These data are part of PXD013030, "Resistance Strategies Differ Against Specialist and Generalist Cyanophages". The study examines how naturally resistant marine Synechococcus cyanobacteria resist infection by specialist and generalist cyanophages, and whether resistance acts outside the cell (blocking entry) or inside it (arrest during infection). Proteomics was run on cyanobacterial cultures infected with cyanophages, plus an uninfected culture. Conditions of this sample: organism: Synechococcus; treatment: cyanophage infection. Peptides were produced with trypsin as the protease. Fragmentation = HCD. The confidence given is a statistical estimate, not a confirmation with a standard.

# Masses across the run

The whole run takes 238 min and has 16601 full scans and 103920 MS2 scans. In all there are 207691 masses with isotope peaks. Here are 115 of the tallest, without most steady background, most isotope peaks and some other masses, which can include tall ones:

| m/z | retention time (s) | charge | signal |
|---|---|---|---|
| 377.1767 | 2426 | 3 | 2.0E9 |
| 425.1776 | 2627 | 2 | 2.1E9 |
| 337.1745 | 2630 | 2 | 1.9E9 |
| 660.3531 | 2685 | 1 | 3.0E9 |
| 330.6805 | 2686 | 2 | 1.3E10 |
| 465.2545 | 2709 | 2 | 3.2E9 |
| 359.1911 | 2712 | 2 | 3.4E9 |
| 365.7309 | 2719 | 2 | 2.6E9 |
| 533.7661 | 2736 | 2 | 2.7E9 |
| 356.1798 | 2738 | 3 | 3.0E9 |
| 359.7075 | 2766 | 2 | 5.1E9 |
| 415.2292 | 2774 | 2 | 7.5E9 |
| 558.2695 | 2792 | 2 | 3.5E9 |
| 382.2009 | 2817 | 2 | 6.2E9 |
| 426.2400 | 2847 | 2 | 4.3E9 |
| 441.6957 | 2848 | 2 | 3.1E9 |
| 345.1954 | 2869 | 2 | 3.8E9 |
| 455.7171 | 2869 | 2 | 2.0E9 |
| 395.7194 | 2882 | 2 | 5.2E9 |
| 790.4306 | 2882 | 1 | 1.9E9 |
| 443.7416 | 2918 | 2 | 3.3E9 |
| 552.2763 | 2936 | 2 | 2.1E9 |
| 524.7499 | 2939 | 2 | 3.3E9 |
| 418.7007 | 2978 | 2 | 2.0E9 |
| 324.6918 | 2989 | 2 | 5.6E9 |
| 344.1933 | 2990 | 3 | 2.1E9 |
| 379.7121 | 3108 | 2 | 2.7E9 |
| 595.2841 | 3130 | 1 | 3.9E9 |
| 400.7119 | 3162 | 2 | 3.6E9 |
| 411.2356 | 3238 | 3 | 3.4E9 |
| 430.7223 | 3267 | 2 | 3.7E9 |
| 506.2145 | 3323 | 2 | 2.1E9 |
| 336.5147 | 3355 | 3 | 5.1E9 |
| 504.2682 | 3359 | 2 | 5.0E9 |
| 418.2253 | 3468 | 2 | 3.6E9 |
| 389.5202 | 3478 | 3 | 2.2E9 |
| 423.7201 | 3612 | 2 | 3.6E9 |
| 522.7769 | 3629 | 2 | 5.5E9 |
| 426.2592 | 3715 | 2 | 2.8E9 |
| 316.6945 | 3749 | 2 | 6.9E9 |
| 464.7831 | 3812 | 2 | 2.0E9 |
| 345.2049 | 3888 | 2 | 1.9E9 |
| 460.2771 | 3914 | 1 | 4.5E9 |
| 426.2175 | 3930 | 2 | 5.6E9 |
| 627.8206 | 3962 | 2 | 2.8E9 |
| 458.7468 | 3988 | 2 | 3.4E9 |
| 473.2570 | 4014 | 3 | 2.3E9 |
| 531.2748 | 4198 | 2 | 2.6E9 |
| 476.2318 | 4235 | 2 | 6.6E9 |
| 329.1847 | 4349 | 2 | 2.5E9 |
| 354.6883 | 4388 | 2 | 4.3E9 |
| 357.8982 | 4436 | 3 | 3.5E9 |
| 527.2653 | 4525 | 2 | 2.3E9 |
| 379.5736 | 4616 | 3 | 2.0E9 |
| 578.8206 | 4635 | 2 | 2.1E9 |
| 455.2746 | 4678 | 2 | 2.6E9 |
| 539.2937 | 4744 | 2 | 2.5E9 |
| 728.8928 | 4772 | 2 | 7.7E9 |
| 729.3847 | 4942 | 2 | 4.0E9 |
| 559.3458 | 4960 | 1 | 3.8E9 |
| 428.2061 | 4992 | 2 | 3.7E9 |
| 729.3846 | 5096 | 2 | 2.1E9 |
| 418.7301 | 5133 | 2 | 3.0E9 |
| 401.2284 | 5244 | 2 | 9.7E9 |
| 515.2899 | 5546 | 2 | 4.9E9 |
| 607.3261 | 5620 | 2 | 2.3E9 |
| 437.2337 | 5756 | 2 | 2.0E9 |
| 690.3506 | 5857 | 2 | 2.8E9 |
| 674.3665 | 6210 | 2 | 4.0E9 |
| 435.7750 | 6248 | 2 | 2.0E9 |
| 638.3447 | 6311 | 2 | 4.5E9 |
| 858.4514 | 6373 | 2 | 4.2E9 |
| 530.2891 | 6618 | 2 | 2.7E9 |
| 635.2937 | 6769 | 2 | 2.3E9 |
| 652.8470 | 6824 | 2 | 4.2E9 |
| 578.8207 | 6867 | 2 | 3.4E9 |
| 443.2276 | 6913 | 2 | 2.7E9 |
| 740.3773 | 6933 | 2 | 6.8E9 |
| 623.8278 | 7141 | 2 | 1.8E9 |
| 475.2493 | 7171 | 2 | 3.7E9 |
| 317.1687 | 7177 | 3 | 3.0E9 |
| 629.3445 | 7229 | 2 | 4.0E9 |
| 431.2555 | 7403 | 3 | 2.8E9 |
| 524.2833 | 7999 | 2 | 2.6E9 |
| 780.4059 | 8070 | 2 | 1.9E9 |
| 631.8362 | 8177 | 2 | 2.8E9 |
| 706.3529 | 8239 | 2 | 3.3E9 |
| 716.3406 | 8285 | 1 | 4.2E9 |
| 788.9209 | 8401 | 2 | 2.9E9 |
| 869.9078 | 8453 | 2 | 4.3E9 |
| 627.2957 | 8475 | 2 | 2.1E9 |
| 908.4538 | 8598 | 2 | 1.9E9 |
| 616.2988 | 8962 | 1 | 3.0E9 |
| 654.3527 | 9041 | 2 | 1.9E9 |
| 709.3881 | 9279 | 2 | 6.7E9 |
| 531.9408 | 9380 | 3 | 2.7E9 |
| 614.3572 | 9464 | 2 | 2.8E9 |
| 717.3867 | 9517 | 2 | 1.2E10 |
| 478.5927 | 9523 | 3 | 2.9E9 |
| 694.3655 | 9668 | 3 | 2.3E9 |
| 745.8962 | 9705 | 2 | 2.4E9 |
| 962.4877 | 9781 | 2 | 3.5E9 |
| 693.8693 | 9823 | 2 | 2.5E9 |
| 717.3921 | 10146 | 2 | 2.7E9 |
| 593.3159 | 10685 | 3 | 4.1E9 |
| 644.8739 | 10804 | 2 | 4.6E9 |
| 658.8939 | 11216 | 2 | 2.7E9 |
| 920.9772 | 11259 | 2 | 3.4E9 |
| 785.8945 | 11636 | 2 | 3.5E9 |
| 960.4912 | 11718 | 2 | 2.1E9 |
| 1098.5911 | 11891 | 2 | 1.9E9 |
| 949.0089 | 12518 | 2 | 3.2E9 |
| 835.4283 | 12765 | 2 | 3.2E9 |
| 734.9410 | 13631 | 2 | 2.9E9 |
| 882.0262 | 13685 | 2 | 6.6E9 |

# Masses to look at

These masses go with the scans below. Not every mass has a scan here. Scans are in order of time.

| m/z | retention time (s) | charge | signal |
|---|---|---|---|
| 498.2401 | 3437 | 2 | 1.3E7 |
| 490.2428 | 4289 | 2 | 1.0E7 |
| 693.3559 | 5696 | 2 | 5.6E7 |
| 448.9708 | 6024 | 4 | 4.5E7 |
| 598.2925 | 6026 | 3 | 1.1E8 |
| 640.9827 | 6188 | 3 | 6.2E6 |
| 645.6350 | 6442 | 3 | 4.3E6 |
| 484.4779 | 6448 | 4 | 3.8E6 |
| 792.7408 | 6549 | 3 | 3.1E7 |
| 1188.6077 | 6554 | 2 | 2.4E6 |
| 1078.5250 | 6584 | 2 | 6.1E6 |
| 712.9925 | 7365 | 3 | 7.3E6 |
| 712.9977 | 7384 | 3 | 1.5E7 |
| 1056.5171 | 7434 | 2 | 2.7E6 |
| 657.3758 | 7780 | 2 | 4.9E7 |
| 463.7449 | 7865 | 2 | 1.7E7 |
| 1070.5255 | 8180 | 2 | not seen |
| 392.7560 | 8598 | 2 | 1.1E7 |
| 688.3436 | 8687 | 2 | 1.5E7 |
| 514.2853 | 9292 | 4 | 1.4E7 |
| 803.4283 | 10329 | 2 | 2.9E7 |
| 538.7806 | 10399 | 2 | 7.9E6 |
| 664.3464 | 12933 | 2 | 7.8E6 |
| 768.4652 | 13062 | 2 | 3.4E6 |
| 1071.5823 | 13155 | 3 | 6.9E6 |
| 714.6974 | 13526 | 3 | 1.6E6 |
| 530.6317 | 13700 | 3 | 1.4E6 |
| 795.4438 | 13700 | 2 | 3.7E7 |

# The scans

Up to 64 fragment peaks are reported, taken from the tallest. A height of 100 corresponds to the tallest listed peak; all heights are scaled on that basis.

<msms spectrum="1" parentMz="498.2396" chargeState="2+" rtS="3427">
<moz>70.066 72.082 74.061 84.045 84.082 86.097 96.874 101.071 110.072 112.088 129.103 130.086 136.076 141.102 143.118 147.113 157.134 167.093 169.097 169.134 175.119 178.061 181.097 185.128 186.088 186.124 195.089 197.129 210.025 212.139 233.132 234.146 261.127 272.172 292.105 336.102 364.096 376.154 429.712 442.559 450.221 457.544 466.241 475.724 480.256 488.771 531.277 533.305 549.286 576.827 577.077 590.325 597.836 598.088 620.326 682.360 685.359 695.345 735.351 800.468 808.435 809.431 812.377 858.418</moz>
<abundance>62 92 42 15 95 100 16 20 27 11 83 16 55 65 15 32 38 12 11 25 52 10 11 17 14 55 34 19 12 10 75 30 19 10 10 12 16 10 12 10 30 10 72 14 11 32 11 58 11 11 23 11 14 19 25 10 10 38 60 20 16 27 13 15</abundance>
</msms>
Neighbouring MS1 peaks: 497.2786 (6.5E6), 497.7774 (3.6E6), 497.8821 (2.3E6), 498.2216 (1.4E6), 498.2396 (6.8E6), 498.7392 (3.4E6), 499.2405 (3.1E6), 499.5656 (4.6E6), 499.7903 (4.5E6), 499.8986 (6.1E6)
Suggested sequence: M[+15.9949]LDAVSESK
Estimated probability: 99%
What each peak is: y_1 at 147.113; y_2 at 234.146; y_4 at 450.221; y_5 at 549.286; y_6 at 620.326; y_7 at 735.351; b_2 at 261.127; b_3 at 376.154; y_1-H2O at 129.103; y_1-NH3 at 130.086; y_5-H2O at 531.277; b_2-CH4SO at 197.129; a_2 at 233.132; p-CH4SO²⁺ at 466.241; V immonium at 72.082; E-H2O immonium at 84.045; K-NH3 immonium at 84.082; L/I immonium at 86.097

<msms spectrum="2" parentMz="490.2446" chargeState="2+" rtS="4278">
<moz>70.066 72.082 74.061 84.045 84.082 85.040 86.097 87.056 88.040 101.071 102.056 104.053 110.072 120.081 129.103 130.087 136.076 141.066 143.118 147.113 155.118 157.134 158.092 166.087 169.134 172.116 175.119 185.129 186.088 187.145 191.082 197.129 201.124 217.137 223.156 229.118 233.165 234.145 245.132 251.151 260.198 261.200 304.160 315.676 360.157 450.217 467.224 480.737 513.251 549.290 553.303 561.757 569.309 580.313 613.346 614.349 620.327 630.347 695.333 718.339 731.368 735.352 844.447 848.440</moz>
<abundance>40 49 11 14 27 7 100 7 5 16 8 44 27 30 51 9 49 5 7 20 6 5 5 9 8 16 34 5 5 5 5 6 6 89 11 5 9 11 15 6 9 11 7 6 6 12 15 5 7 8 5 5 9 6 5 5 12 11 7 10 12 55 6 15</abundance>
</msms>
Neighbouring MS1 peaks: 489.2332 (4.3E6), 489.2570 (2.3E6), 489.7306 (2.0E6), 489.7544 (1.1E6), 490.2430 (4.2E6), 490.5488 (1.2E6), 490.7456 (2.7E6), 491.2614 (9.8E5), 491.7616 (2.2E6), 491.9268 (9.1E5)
Against scan 1, this peptide measures about 15.99 Da lighter. The peaks in common include that scan's y_1, y_2, y_4, y_5, y_6 and y_7. Moved by the same mass: scan 1's b_2 to 245.132, b_3 to 360.157.
Suggested sequence: MLDAVSESK
Estimated probability: 99%
What each peak is: y_1 at 147.113; y_2 at 234.145; y_4 at 450.217; y_5 at 549.290; y_6 at 620.327; y_7 at 735.352; y_8 at 848.440; b_2 at 245.132; b_3 at 360.157; y_1-H2O at 129.103; y_1-NH3 at 130.087; a_2 at 217.137; internal LD-CO at 201.124; internal LD at 229.118; V immonium at 72.082; E-H2O immonium at 84.045; K-NH3 immonium at 84.082; L/I immonium at 86.097; D immonium at 88.040; E immonium at 102.056; M immonium at 104.053

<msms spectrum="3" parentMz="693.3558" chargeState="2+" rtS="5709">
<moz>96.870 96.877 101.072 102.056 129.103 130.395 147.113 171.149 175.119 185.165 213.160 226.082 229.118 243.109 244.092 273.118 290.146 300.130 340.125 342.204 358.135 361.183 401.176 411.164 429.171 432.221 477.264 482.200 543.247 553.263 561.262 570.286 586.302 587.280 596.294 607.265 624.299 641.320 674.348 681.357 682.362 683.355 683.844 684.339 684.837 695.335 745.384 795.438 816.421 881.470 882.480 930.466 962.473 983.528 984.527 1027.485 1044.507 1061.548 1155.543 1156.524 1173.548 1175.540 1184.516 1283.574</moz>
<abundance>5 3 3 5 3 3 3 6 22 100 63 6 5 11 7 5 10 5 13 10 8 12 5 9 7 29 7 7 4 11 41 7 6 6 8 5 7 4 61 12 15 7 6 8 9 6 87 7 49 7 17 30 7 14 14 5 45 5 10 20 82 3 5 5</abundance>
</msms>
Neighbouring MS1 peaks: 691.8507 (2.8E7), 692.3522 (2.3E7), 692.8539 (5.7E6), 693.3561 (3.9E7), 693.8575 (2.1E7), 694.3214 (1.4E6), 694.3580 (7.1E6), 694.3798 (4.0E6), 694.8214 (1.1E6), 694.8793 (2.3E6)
Suggested sequence: LVENNAALEAADR
Estimated probability: 99%
What each peak is: y_1 at 175.119; y_2 at 290.146; y_3 at 361.183; y_4 at 432.221; y_5 at 561.262; y_6 at 674.348; y_7 at 745.384; y_8 at 816.421; y_9 at 930.466; y_10 at 1044.507; y_11 at 1173.548; y_11²⁺ at 587.280; b_2 at 213.160; b_3 at 342.204; b_5 at 570.286; b_6 at 641.320; y_2-NH3 at 273.118; y_5-H2O at 543.247; y_10-NH3 at 1027.485; y_11-H2O at 1155.543; y_11-NH3 at 1156.524; b_5-NH3 at 553.263; b_6-NH3 at 624.299; b_7-NH3 at 695.335; a_2 at 185.165; p-NH3²⁺ at 684.837; internal EN-H2O at 226.082; internal VE at 229.118; internal EN at 244.092; internal NNA at 300.130; internal ENN-H2O at 340.125; internal ENN at 358.135; internal ENNA at 429.171; E immonium at 102.056
Likely co-fragmented peptide: ASNQTSLGFGATTK (2+, m/z 691.85): y_1 at 147.113; b_4 at 401.176; y_5 at 477.264; y_7 at 681.357; y_9 at 881.470

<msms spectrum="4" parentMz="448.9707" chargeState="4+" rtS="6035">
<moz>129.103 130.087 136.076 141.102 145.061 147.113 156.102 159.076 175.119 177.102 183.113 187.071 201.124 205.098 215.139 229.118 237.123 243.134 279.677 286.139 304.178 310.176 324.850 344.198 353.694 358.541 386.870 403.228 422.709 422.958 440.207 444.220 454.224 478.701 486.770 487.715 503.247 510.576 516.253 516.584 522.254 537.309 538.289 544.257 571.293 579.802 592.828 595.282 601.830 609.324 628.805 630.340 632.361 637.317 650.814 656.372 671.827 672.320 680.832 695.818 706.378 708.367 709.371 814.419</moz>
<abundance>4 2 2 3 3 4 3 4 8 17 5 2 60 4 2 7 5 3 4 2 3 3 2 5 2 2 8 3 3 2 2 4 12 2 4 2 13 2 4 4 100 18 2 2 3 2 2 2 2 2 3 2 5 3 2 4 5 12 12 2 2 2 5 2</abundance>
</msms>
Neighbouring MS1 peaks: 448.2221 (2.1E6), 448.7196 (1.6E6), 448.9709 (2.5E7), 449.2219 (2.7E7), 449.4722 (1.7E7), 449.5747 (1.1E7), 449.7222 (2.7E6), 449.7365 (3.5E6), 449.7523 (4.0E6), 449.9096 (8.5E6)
Suggested sequence: DLGFSDADREENIRR
Estimated probability: 99%
What each peak is: y_1 at 175.119; y_4²⁺ at 279.677; y_5²⁺ at 344.198; y_7²⁺ at 486.770; y_7³⁺ at 324.850; y_9²⁺ at 579.802; y_9³⁺ at 386.870; y_10²⁺ at 637.317; y_11²⁺ at 680.832; y_11³⁺ at 454.224; y_12³⁺ at 503.247; y_13³⁺ at 522.254; b_2 at 229.118; b_3 at 286.139; y_9-NH3²⁺ at 571.293; y_10-NH3²⁺ at 628.805; y_11-H2O²⁺ at 671.827; y_11-NH3²⁺ at 672.320; a_2 at 201.124; internal DA-CO at 159.076; internal GF-CO at 177.102; internal DA at 187.071; internal GF at 205.098

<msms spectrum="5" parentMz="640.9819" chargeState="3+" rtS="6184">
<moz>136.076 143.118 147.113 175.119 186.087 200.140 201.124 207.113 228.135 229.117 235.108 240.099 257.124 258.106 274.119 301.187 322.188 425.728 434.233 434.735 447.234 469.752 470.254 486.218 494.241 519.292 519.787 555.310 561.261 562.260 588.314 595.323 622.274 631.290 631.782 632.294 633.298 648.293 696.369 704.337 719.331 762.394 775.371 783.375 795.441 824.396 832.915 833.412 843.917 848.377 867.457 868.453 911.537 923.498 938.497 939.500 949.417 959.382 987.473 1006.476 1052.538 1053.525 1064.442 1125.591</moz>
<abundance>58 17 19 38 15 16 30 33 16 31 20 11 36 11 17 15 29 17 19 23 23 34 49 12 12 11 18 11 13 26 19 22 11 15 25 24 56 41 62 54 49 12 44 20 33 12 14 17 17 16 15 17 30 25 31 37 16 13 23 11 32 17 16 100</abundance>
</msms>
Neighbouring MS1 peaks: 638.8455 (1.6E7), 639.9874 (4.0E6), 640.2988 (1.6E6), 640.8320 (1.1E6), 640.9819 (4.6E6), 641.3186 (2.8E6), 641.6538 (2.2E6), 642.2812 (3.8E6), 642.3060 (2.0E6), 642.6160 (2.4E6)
Suggested sequence: AGQVLM[+15.9949]KLDTEASEEQR
Estimated probability: 99%
What each peak is: y_1 at 175.119; y_4 at 561.261; y_5 at 648.293; y_6 at 719.331; y_7 at 848.377; y_8 at 949.417; y_9 at 1064.442; y_13²⁺ at 783.375; y_14²⁺ at 832.915; b_3 at 257.124; y_14-NH3²⁺ at 824.396; b_3-NH3 at 240.099; y_14²⁺ M+1 at 833.412

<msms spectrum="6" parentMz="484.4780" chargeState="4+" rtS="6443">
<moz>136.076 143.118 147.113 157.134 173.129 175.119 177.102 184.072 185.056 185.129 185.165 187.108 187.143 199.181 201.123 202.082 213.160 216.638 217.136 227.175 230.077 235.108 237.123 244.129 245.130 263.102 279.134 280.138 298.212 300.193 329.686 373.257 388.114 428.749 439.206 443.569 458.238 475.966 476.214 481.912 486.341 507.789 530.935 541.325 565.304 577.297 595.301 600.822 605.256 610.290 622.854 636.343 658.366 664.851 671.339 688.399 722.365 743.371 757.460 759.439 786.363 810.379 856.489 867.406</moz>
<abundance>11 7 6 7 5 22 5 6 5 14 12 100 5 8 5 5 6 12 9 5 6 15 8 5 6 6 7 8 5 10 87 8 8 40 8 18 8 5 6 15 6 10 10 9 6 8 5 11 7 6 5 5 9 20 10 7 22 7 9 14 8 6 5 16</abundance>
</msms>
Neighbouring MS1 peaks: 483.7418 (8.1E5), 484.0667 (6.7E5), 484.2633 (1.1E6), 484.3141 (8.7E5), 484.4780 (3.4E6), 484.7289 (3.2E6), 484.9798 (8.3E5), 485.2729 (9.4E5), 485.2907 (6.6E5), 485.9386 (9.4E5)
Suggested sequence: NDDFDGAADKLDPETRR
Estimated probability: 99%
What each peak is: y_1 at 175.119; y_3²⁺ at 216.638; y_5 at 658.366; y_5²⁺ at 329.686; y_8²⁺ at 507.789; y_9²⁺ at 565.304; y_10²⁺ at 600.822; y_11²⁺ at 636.343; y_12²⁺ at 664.851; y_12³⁺ at 443.569; y_13²⁺ at 722.365; y_13³⁺ at 481.912; y_14³⁺ at 530.935; b_2 at 230.077; a_2 at 202.082

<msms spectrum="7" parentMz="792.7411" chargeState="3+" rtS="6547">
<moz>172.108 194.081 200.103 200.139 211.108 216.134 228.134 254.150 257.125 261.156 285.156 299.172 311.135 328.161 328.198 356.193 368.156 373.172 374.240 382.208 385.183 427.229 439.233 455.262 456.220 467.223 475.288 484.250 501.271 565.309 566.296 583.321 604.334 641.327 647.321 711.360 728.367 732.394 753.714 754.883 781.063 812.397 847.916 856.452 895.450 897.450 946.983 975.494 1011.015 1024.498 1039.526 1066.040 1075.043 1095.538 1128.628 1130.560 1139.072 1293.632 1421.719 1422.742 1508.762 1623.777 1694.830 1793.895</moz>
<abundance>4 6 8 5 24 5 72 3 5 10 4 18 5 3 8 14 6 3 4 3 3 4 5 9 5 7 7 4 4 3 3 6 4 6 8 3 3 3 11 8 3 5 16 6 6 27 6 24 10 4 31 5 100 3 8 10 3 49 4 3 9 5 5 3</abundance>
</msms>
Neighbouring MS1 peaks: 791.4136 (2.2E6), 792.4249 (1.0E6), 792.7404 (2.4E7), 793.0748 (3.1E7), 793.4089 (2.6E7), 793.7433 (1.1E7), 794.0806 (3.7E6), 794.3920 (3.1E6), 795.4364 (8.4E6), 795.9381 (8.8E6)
Suggested sequence: VQAGAGVVADSKPTAEYQETLNK
Estimated probability: 99%
What each peak is: y_2 at 261.156; y_3 at 374.240; y_4 at 475.288; y_5 at 604.334; y_6 at 732.394; y_7 at 895.450; y_8 at 1024.498; y_9 at 1095.538; y_11 at 1293.632; y_11²⁺ at 647.321; y_12 at 1421.719; y_13 at 1508.762; y_13²⁺ at 754.883; y_14 at 1623.777; y_14²⁺ at 812.397; y_15 at 1694.830; y_15²⁺ at 847.916; y_16 at 1793.895; y_16²⁺ at 897.450; y_17²⁺ at 946.983; y_18²⁺ at 975.494; y_19²⁺ at 1011.015; y_20²⁺ at 1039.526; y_21²⁺ at 1075.043; y_22²⁺ at 1139.072; b_2 at 228.134; b_3 at 299.172; b_4 at 356.193; b_5 at 427.229; b_6 at 484.250; b_7 at 583.321; y_21-H2O²⁺ at 1066.040; y_22-NH3²⁺ at 1130.560; b_2-NH3 at 211.108; b_6-NH3 at 467.223; b_7-H2O at 565.309; b_7-NH3 at 566.296; a_2 at 200.139; a_4 at 328.198; internal QA-CO at 172.108; internal QA at 200.103; internal SK at 216.134; internal QAG at 257.125; internal GAGV at 285.156; internal QAGA at 328.161; internal VADS at 373.172

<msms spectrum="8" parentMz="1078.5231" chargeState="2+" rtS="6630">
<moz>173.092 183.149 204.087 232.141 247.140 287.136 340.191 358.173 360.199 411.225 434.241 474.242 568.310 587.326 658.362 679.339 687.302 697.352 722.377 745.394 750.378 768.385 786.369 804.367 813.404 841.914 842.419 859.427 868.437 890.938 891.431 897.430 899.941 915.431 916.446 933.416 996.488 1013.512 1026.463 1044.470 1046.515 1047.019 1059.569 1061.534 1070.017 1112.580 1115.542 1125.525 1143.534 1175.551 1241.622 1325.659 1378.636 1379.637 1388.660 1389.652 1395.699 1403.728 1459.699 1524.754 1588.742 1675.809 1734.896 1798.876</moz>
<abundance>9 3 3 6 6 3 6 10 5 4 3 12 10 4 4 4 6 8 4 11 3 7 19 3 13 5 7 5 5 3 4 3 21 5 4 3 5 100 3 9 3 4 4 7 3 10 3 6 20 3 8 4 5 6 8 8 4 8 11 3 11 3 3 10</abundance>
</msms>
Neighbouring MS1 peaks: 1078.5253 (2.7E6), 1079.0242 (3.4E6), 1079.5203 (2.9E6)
Suggested sequence: ATGQPIEAM[+15.9949]EVPGNSAINQGR
Estimated probability: 99%
What each peak is: y_2 at 232.141; y_3 at 360.199; y_4 at 474.242; y_5 at 587.326; y_6 at 658.362; y_7 at 745.394; y_10 at 1013.512; y_11 at 1112.580; y_12 at 1241.622; y_13 at 1388.660; y_14 at 1459.699; y_15 at 1588.742; y_17 at 1798.876; y_17²⁺ at 899.941; b_2 at 173.092; b_4 at 358.173; b_6 at 568.310; b_7 at 697.352; b_8 at 768.385; b_9 at 915.431; b_10 at 1044.470; b_11 at 1143.534; y_8-NH3 at 842.419; y_10-NH3 at 996.488; y_14-CH4SO at 1395.699; y_17-H2O²⁺ at 890.938; y_17-NH3²⁺ at 891.431; b_7-H2O at 679.339; b_8-H2O at 750.378; b_10-H2O at 1026.463; b_11-H2O at 1125.525; a_11 at 1115.542; p-NH3²⁺ at 1070.017; internal TGQ at 287.136; internal PIEA at 411.225; internal PIEAM[+15.9949]E at 687.302; y_13 M+1 at 1389.652

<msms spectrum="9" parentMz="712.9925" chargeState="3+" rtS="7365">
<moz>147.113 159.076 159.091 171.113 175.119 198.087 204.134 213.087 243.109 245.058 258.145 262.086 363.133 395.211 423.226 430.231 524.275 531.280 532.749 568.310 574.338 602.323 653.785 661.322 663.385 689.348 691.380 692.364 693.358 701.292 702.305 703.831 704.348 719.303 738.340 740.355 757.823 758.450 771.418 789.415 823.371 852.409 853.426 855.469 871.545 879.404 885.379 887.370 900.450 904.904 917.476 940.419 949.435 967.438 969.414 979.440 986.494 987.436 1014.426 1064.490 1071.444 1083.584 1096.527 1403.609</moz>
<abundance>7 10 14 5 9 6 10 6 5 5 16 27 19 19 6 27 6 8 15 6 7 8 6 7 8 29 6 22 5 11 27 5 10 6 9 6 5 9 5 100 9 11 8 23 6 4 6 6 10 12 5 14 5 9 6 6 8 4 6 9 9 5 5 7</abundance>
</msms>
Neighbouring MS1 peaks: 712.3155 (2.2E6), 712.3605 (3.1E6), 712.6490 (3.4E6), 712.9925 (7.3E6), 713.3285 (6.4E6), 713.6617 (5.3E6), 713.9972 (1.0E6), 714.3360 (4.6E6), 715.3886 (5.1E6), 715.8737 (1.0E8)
Suggested sequence: SAVAYLEPHMETAEGESTSK
Estimated probability: 90%
What each peak is: y_1 at 147.113; y_12²⁺ at 653.785; y_13 at 1403.609; y_13²⁺ at 702.305; y_15²⁺ at 823.371; y_16²⁺ at 904.904; y_17²⁺ at 940.419; b_2 at 159.076; b_3 at 258.145; y_14-H2O²⁺ at 757.823

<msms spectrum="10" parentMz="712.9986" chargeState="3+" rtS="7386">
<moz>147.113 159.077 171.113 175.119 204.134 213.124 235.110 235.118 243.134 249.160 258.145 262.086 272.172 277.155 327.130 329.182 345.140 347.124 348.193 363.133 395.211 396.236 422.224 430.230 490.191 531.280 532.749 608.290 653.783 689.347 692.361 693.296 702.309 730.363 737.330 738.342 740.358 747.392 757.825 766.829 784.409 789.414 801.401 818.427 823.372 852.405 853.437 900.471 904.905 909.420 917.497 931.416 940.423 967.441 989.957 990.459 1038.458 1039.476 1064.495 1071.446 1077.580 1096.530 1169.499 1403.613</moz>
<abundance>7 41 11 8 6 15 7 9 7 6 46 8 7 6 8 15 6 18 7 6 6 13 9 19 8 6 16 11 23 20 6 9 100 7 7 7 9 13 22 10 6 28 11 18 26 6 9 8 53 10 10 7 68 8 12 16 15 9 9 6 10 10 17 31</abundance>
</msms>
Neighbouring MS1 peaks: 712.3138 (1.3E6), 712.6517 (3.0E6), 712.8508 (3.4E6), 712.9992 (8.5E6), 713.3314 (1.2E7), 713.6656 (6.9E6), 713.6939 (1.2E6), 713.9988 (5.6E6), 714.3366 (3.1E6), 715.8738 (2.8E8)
Same precursor as scan 9 and at about the same time. Shared peaks include that scan's b_3, y_1, y_12²⁺, y_13, y_13²⁺, y_15²⁺, y_16²⁺ and y_17²⁺.
Suggested sequence: SAVAYLEPHMETAEGESTSK
Estimated probability: 99%
What each peak is: y_1 at 147.113; y_4 at 422.224; y_6 at 608.290; y_7 at 737.330; y_9 at 909.420; y_10 at 1038.458; y_11 at 1169.499; y_12²⁺ at 653.783; y_13 at 1403.613; y_13²⁺ at 702.309; y_14²⁺ at 766.829; y_15²⁺ at 823.372; y_16²⁺ at 904.905; y_17²⁺ at 940.423; y_18²⁺ at 989.957; b_2 at 159.077; b_3 at 258.145; b_4 at 329.182; y_14-H2O²⁺ at 757.825; y_17-H2O²⁺ at 931.416; internal AV at 171.113; internal PH at 235.118; internal LE at 243.134; internal YL-CO at 249.160; internal YL at 277.155; internal AYL at 348.193; y_18²⁺ M+1 at 990.459

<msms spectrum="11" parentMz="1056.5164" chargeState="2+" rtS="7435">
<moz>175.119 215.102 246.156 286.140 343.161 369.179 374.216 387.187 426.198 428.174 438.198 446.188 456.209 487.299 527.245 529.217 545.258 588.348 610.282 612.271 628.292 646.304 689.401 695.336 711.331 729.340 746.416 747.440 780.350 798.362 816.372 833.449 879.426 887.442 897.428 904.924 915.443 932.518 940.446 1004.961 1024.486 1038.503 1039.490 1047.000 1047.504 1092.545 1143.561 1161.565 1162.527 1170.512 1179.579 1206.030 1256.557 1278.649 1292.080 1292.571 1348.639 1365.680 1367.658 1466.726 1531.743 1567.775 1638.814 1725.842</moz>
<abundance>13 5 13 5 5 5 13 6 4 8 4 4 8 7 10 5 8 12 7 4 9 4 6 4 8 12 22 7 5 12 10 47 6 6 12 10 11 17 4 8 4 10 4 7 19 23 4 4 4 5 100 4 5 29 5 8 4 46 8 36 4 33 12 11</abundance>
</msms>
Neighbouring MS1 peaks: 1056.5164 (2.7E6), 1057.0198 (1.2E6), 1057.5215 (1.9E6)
Suggested sequence: VDATSATTSVSC[+57.0215]VSGTTLQAR
Estimated probability: 99%
What each peak is: y_1 at 175.119; y_2 at 246.156; y_3 at 374.216; y_4 at 487.299; y_5 at 588.348; y_6 at 689.401; y_7 at 746.416; y_8 at 833.449; y_9 at 932.518; y_10 at 1092.545; y_11 at 1179.579; y_12 at 1278.649; y_13 at 1365.680; y_14 at 1466.726; y_15 at 1567.775; y_16 at 1638.814; y_17 at 1725.842; b_2 at 215.102; b_3 at 286.140; b_4 at 387.187; b_6 at 545.258; b_7 at 646.304; y_11-H2O at 1161.565; b_4-H2O at 369.179; b_5-H2O at 456.209; b_6-H2O at 527.245; b_7-H2O at 628.292; b_8-H2O at 729.340; b_9-H2O at 816.372; b_10-H2O at 915.443; p-H2O²⁺ at 1047.504

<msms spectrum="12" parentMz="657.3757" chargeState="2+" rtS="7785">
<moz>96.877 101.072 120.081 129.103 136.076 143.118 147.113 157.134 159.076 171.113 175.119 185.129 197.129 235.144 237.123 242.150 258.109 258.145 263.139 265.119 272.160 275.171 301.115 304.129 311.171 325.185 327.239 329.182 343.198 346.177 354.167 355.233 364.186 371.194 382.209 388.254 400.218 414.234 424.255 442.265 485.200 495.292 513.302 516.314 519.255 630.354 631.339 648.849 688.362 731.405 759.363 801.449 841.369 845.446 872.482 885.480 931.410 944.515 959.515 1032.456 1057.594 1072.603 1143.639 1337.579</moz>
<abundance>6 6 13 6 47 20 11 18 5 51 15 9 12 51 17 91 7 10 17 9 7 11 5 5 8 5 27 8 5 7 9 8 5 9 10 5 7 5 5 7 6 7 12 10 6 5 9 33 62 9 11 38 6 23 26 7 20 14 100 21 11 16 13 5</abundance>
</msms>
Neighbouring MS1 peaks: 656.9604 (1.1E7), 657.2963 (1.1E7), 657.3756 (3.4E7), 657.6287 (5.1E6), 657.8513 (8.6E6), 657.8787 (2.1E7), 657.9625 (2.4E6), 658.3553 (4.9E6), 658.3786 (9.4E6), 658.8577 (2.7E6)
Suggested sequence: VAAISALGDQIQK
Estimated probability: 99%
What each peak is: y_1 at 147.113; y_2 at 275.171; y_3 at 388.254; y_4 at 516.314; y_5 at 631.339; y_6 at 688.362; y_7 at 801.449; y_8 at 872.482; y_9 at 959.515; y_10 at 1072.603; y_11 at 1143.639; b_2 at 171.113; b_3 at 242.150; b_4 at 355.233; b_5 at 442.265; b_6 at 513.302; y_1-H2O at 129.103; y_2-NH3 at 258.145; b_5-H2O at 424.255; b_6-H2O at 495.292; a_2 at 143.118; a_4 at 327.239; internal AI-CO at 157.134; internal SA at 159.076; internal AI at 185.129; internal AIS at 272.160; internal GDQ at 301.115; internal SALG at 329.182; internal AAIS at 343.198; Q immonium at 101.072

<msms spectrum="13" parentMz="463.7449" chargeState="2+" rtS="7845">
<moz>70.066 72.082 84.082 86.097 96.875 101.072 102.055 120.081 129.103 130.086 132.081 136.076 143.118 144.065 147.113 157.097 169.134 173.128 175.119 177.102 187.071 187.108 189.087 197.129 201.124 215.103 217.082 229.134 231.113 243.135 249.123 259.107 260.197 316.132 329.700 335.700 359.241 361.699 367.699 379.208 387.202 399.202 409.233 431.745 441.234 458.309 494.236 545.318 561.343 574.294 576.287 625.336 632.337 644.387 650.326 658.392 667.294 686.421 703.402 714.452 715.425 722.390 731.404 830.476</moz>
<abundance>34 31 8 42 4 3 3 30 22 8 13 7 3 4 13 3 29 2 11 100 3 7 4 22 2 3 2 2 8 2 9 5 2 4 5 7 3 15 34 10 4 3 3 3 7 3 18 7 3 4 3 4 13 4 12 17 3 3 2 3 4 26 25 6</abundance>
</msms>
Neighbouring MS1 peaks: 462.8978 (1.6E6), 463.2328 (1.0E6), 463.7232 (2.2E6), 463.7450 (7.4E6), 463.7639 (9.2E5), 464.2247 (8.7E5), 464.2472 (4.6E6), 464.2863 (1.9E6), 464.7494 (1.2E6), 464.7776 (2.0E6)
Suggested sequence: [+57.0215]-FPM[+15.9949]AFIK
Estimated probability: 45%
What each peak is: y_1 at 147.113; y_2 at 260.197; y_5 at 625.336; y_6 at 722.390; y_6²⁺ at 361.699; b_5 at 667.294; y_1-H2O at 129.103; y_1-NH3 at 130.086; y_5-CH4SO at 561.343; y_6-CH4SO at 658.392; y_6-CH4SO²⁺ at 329.700; a_1 at 177.102; p-CH4SO²⁺ at 431.745; internal PM[+15.9949]A at 316.132; internal PM[+15.9949]AFI at 576.287; P immonium at 70.066; K-NH3 immonium at 84.082; L/I immonium at 86.097; F immonium at 120.081

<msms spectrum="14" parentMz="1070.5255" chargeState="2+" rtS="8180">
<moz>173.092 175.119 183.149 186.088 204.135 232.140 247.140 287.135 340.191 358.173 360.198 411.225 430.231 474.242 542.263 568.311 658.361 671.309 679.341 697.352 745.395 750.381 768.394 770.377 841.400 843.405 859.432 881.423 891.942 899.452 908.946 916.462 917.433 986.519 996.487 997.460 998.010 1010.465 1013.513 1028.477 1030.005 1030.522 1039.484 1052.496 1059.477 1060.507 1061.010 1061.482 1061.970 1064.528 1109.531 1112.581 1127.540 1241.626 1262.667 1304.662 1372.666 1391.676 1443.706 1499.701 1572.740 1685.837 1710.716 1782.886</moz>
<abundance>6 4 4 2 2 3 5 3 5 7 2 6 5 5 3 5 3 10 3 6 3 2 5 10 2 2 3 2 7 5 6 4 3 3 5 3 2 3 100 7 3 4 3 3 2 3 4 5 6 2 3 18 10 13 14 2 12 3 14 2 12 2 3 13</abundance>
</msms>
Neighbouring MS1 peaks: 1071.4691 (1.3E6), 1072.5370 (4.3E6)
Relative to scan 8, this peptide measures about 16.00 Da lighter. The peaks in common include scan 8's y_2, y_3, y_4, y_6, y_7, y_10, y_11 and y_12. Moved by the same mass: scan 8's b_10 to 1028.477, b_11 to 1127.540, y_13 to 1372.666, y_14 to 1443.706, y_15 to 1572.740.
Suggested sequence: ATGQPIEAMEVPGNSAINQGR
Estimated probability: 99%
What each peak is: y_1 at 175.119; y_2 at 232.140; y_3 at 360.198; y_4 at 474.242; y_6 at 658.361; y_7 at 745.395; y_8 at 859.432; y_9 at 916.462; y_10 at 1013.513; y_11 at 1112.581; y_12 at 1241.626; y_13 at 1372.666; y_14 at 1443.706; y_15 at 1572.740; y_16 at 1685.837; y_16²⁺ at 843.405; y_17 at 1782.886; y_17²⁺ at 891.942; b_2 at 173.092; b_4 at 358.173; b_6 at 568.311; b_7 at 697.352; b_8 at 768.394; b_10 at 1028.477; b_11 at 1127.540; y_10-NH3 at 996.487; b_7-H2O at 679.341; b_8-H2O at 750.381; b_9-H2O at 881.423; b_10-H2O at 1010.465; b_11-H2O at 1109.531; internal GQ at 186.088; internal TGQ at 287.135; internal PIEA at 411.225; internal PIEAM at 542.263; internal PIEAME at 671.309

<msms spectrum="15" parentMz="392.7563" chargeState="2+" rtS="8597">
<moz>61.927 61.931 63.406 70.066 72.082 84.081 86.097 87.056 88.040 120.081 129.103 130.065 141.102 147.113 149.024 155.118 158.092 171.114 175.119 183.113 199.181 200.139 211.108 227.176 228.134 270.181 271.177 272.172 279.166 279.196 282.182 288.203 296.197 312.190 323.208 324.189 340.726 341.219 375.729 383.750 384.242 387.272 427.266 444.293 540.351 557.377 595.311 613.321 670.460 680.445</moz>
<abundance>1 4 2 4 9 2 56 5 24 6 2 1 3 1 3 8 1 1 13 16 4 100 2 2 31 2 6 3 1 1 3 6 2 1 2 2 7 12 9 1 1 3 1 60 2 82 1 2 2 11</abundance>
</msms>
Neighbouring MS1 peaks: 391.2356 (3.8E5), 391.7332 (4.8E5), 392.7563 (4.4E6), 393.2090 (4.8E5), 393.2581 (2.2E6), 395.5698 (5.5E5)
Suggested sequence: NLLGVLR
Estimated probability: 99%
What each peak is: y_1 at 175.119; y_2 at 288.203; y_3 at 387.272; y_4 at 444.293; y_5 at 557.377; y_6 at 670.460; b_2 at 228.134; b_3 at 341.219; y_1-NH3 at 158.092; y_2-NH3 at 271.177; y_4-NH3 at 427.266; y_5-NH3 at 540.351; b_2-NH3 at 211.108; b_3-H2O at 323.208; b_3-NH3 at 324.189; a_1 at 87.056; a_2 at 200.139; p-H2O²⁺ at 383.750; p-NH3²⁺ at 384.242; internal LG at 171.114; internal LL-CO at 199.181; internal LL at 227.176; internal LGV at 270.181; V immonium at 72.082; L/I immonium at 86.097

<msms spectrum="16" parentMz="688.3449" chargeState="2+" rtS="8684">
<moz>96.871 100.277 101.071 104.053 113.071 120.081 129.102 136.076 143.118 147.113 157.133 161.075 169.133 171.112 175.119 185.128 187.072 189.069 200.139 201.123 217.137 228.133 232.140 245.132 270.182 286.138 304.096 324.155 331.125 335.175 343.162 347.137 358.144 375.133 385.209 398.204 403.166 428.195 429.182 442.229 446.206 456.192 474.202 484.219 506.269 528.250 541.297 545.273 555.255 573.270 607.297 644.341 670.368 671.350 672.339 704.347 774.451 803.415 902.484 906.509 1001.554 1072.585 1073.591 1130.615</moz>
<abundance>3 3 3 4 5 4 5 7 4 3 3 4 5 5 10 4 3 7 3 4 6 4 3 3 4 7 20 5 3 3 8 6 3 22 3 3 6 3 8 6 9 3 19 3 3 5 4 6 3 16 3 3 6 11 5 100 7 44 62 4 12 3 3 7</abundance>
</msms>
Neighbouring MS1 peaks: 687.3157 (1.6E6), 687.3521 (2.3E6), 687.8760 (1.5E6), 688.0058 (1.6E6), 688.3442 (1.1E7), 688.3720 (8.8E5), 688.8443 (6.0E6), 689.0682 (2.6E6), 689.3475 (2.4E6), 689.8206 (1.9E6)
Suggested sequence: GMDAVVVPGGFGNR
Estimated probability: 99%
What each peak is: y_1 at 175.119; y_6 at 607.297; y_7 at 704.347; y_8 at 803.415; y_9 at 902.484; y_10 at 1001.554; y_11 at 1072.585; b_2 at 189.069; b_3 at 304.096; b_4 at 375.133; b_5 at 474.202; b_6 at 573.270; b_7 at 672.339; b_5-H2O at 456.192; b_6-H2O at 555.255; a_2 at 161.075; a_4 at 347.137; a_5 at 446.206; a_6 at 545.273; a_7 at 644.341; internal AV-CO at 143.118; internal AV at 171.112; internal DA at 187.072; internal AVV at 270.182; internal DAV at 286.138; internal DAVV at 385.209; M immonium at 104.053; F immonium at 120.081; y_11 M+1 at 1073.591

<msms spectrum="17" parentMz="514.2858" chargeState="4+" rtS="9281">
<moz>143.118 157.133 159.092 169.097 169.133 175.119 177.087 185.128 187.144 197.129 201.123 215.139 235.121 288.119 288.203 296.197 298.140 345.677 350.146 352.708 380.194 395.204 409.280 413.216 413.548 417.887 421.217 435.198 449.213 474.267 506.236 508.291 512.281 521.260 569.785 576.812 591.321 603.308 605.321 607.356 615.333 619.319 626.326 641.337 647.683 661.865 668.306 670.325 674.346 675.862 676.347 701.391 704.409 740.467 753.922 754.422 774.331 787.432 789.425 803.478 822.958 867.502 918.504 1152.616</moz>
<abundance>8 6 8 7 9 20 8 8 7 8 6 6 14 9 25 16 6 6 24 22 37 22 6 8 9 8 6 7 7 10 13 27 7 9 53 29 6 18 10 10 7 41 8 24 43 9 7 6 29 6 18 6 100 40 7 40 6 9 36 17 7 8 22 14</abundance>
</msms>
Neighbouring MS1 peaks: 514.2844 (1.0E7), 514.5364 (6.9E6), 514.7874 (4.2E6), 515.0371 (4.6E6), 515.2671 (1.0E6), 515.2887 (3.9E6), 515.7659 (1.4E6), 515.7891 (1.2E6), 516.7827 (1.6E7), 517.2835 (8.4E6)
Suggested sequence: IPAEHAIGIPHDVPVLGYR
Estimated probability: 99%
What each peak is: y_1 at 175.119; y_3 at 395.204; y_4 at 508.291; y_5 at 607.356; y_6 at 704.409; y_6²⁺ at 352.708; y_7 at 803.478; y_8 at 918.504; y_10 at 1152.616; y_10²⁺ at 576.812; y_12²⁺ at 661.865; y_14²⁺ at 753.922; y_17³⁺ at 615.333; y_18³⁺ at 647.683; b_6 at 619.319; b_8 at 789.425; b_12²⁺ at 626.326; b_12³⁺ at 417.887; b_13²⁺ at 675.862; a_6 at 591.321; internal AI-CO at 157.133; internal PA at 169.097; internal VP-CO at 169.133; internal AI at 185.128; internal VP at 197.129; internal PH at 235.121; internal VPV at 296.197; internal PAE at 298.140; internal PHD at 350.146; internal VPVL at 409.280; internal PAEH at 435.198; internal PHDV at 449.213; internal PAEHA at 506.236

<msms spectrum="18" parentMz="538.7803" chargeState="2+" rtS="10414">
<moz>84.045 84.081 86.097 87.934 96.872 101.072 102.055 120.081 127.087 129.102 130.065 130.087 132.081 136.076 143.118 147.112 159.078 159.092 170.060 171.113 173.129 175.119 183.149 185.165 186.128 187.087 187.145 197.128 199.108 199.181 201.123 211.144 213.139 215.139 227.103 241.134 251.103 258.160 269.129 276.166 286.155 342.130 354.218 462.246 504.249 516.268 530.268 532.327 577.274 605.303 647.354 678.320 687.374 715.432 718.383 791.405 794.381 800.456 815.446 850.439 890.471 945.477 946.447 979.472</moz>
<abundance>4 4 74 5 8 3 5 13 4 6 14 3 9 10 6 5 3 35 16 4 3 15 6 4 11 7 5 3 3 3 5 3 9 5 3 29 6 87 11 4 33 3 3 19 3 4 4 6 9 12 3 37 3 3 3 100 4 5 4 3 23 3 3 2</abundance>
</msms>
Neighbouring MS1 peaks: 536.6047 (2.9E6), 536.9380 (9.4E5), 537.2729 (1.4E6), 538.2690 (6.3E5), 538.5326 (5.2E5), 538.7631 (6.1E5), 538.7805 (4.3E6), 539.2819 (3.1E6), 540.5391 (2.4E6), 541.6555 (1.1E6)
Suggested sequence: WVITDWTR
Estimated probability: 99%
What each peak is: y_1 at 175.119; y_2 at 276.166; y_3 at 462.246; y_4 at 577.274; y_5 at 678.320; y_6 at 791.405; y_7 at 890.471; b_2 at 286.155; a_2 at 258.160; p-NH3²⁺ at 530.268; internal IT-CO at 187.145; internal IT-H2O at 197.128; internal IT at 215.139; L/I immonium at 86.097; W immonium at 159.092

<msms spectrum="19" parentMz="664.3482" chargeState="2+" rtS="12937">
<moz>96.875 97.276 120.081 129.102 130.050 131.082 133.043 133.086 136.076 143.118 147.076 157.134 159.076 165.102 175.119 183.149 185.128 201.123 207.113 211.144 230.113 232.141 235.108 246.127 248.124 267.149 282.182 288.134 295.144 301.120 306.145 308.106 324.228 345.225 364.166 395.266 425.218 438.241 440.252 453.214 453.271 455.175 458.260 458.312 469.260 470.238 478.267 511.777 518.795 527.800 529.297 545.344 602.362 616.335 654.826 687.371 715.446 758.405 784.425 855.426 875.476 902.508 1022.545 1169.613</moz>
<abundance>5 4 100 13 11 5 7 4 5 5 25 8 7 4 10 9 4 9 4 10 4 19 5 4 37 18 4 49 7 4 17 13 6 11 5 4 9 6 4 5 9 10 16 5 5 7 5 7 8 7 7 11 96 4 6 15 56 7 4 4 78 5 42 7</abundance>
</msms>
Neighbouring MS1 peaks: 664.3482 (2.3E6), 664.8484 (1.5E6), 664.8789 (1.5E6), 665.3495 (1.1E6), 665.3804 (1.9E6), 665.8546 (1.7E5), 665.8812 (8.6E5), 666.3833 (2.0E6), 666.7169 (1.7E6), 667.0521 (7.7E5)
Suggested sequence: ASFFC[+57.0215]IGSLLGR
Estimated probability: 99%
What each peak is: y_1 at 175.119; y_2 at 232.141; y_3 at 345.225; y_4 at 458.312; y_5 at 545.344; y_6 at 602.362; y_7 at 715.446; y_8 at 875.476; y_8²⁺ at 438.241; y_9 at 1022.545; y_9²⁺ at 511.777; y_10 at 1169.613; b_2 at 159.076; b_3 at 306.145; b_4 at 453.214; b_3-H2O at 288.134; a_2 at 131.082; a_4 at 425.218; internal SL at 201.123; internal SF-CO at 207.113; internal SF at 235.108; internal FF-CO at 267.149; internal FF at 295.144; internal FC[+57.0215] at 308.106; internal FFC[+57.0215] at 455.175; F immonium at 120.081; C(cam) immonium at 133.043

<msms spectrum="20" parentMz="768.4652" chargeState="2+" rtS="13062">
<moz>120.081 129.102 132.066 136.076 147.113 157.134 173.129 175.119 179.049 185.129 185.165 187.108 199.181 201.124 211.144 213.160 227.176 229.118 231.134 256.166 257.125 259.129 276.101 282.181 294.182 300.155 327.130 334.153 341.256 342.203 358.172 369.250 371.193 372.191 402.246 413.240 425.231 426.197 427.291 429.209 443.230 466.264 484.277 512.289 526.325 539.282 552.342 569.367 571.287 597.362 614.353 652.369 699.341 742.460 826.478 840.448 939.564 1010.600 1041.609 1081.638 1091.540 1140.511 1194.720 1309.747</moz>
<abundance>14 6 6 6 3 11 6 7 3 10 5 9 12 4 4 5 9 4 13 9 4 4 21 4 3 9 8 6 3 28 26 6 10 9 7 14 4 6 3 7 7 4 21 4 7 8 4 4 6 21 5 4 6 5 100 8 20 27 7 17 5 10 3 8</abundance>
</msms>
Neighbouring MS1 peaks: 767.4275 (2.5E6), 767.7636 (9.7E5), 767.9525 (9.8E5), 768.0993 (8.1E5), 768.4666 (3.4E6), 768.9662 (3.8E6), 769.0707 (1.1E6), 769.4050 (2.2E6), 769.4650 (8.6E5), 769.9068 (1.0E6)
Suggested sequence: ILDLAALPVLDVQR
Estimated probability: 99%
What each peak is: y_1 at 175.119; y_3 at 402.246; y_7 at 826.478; y_8 at 939.564; y_9 at 1010.600; y_10 at 1081.638; y_11 at 1194.720; y_12 at 1309.747; b_2 at 227.176; b_3 at 342.203; b_5 at 526.325; b_6 at 597.362; a_2 at 199.181; a_6 at 569.367; internal LA-CO at 157.134; internal LA at 185.129; internal VL-CO at 185.165; internal LD-CO at 201.124; internal LP at 211.144; internal VL at 213.160; internal LD at 229.118; internal LAA at 256.166; internal ALP at 282.181; internal DLA at 300.155; internal LAAL at 369.250; internal DLAA at 371.193; internal LDLA at 413.240; internal PVLDVQ at 652.369

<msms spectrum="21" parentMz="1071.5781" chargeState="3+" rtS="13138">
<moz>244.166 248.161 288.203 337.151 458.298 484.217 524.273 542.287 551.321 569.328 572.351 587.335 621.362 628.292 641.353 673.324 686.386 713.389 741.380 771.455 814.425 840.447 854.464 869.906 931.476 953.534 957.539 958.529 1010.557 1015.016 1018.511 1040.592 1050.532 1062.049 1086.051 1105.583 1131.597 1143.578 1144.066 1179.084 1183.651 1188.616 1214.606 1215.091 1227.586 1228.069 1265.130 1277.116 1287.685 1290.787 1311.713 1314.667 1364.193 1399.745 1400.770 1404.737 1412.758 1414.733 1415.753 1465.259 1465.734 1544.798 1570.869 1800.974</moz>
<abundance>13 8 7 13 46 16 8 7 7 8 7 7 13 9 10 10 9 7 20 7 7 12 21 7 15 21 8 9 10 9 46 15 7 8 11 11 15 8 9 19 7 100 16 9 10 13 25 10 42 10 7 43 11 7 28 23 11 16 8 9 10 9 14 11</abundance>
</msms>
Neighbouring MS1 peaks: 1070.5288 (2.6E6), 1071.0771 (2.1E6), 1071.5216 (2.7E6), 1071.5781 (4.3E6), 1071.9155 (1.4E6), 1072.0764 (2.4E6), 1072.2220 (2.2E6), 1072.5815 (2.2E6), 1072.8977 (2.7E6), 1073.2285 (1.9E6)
Suggested sequence: AGKLPADAQFALQTPVTVGELENQLYPITK
Estimated probability: 90%
What each peak is: y_2 at 248.161; y_4 at 458.298; y_5 at 621.362; y_9 at 1105.583; y_12 at 1404.737; y_16 at 1800.974; b_12 at 1183.651; b_13 at 1311.713; b_14 at 1412.758; y_8-H2O at 958.529; b_25-H2O²⁺ at 1287.685

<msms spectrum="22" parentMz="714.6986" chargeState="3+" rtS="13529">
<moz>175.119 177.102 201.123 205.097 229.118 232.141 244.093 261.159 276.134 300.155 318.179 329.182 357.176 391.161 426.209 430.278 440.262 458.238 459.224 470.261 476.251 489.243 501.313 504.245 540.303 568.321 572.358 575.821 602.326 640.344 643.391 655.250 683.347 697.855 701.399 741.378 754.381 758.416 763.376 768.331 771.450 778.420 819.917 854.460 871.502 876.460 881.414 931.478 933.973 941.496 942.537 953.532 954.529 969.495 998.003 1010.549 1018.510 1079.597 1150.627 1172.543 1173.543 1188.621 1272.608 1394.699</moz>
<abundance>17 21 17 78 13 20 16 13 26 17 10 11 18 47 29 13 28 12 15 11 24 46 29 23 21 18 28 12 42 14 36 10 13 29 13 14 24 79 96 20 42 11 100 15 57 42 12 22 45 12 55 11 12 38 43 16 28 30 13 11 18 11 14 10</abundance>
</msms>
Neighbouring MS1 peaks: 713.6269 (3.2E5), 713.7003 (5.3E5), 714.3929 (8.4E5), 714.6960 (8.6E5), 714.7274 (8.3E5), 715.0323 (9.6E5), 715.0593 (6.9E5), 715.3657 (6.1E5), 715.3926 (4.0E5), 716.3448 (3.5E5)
Suggested sequence: FGADLLMDEAHALGVLGAEGR
Estimated probability: 90%
What each peak is: y_1 at 175.119; y_2 at 232.141; y_5 at 489.243; y_6 at 602.326; y_7 at 701.399; y_8 at 758.416; y_9 at 871.502; y_10 at 942.537; y_11 at 1079.597; y_11²⁺ at 540.303; y_12 at 1150.627; y_12²⁺ at 575.821; y_13²⁺ at 640.344; y_14 at 1394.699; y_14²⁺ at 697.855; y_15²⁺ at 763.376; y_16²⁺ at 819.917; y_17²⁺ at 876.460; y_18²⁺ at 933.973; y_19²⁺ at 969.495; y_20²⁺ at 998.003; b_2 at 205.097; b_3 at 276.134; b_4 at 391.161; b_5 at 504.245; a_2 at 177.102; a_5 at 476.251; internal DL-CO at 201.123; internal DL at 229.118; internal GAD at 244.093; internal ADL at 300.155; internal GADL at 357.176
Likely co-fragmented peptide: LAQEEGLLVGISC[+57.0215]GAAAAAAIR (3+, m/z 714.39): y_4 at 430.278; y_5 at 501.313; y_7 at 643.391; b_7 at 741.378; y_9 at 771.450; b_8 at 854.460; y_10 at 931.478; b_9 at 953.532; b_10 at 1010.549; y_11 at 1018.510; y_13 at 1188.621

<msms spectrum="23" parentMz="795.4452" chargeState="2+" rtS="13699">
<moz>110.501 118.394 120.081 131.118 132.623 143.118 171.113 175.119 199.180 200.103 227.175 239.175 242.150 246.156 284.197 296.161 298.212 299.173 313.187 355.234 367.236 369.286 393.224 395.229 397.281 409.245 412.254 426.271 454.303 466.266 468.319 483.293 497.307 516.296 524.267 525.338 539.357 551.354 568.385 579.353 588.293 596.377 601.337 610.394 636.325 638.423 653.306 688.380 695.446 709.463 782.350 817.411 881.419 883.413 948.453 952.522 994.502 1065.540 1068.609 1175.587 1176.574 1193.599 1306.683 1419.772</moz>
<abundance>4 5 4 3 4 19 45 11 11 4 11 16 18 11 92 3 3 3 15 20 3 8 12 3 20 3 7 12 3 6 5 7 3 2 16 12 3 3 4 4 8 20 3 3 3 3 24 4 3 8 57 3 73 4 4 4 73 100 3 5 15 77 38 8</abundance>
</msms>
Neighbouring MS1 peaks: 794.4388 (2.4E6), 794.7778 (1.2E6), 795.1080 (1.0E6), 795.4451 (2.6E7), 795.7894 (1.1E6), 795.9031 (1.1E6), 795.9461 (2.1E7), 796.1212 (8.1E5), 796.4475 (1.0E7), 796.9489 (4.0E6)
Suggested sequence: AVILQALVEEMFAR
Estimated probability: 90%
What each peak is: y_1 at 175.119; y_2 at 246.156; y_3 at 393.224; y_4 at 524.267; y_5 at 653.306; y_6 at 782.350; y_7 at 881.419; y_8 at 994.502; y_9 at 1065.540; y_10 at 1193.599; y_11 at 1306.683; y_12 at 1419.772; b_2 at 171.113; b_3 at 284.197; b_4 at 397.281; b_5 at 525.338; b_6 at 596.377; b_7 at 709.463; y_10-H2O at 1175.587; y_10-NH3 at 1176.574; y_10-H2O²⁺ at 588.293; b_6-NH3 at 579.353; a_2 at 143.118; a_4 at 369.286; a_6 at 568.385; internal IL-CO at 199.180; internal QA at 200.103; internal IL at 227.175; internal LQ at 242.150; internal LQA at 313.187; internal ILQ at 355.234; internal QALV at 412.254; internal ILQA at 426.271; internal VILQ at 454.303; F immonium at 120.081

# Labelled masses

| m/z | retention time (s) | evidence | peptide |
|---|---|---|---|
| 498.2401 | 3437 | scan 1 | M[+15.9949]LDAVSESK |
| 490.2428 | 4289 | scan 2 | MLDAVSESK |
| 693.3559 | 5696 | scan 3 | LVENNAALEAADR |
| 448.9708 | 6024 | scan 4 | DLGFSDADREENIRR |
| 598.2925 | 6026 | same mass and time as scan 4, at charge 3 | DLGFSDADREENIRR |
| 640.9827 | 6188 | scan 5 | AGQVLM[+15.9949]KLDTEASEEQR |
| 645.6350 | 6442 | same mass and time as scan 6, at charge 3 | NDDFDGAADKLDPETRR |
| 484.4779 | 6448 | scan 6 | NDDFDGAADKLDPETRR |
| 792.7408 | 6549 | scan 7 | VQAGAGVVADSKPTAEYQETLNK |
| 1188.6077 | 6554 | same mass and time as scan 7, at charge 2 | VQAGAGVVADSKPTAEYQETLNK |
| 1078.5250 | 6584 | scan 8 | ATGQPIEAM[+15.9949]EVPGNSAINQGR |
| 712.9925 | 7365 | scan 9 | SAVAYLEPHMETAEGESTSK |
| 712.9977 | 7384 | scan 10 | SAVAYLEPHMETAEGESTSK |
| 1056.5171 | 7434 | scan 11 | VDATSATTSVSC[+57.0215]VSGTTLQAR |
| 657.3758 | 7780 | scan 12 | VAAISALGDQIQK |
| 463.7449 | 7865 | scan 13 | [+57.0215]-FPM[+15.9949]AFIK (only a guess) |
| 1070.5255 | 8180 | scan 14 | ATGQPIEAMEVPGNSAINQGR |
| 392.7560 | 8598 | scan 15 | NLLGVLR |
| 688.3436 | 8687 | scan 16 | GMDAVVVPGGFGNR |
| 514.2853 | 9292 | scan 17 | IPAEHAIGIPHDVPVLGYR |
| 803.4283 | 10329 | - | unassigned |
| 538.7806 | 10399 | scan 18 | WVITDWTR |
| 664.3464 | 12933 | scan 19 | ASFFC[+57.0215]IGSLLGR |
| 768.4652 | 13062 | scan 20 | ILDLAALPVLDVQR |
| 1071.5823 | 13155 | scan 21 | AGKLPADAQFALQTPVTVGELENQLYPITK |
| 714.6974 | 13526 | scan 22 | FGADLLMDEAHALGVLGAEGR |
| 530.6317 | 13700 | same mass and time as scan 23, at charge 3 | AVILQALVEEMFAR |
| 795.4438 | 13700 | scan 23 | AVILQALVEEMFAR |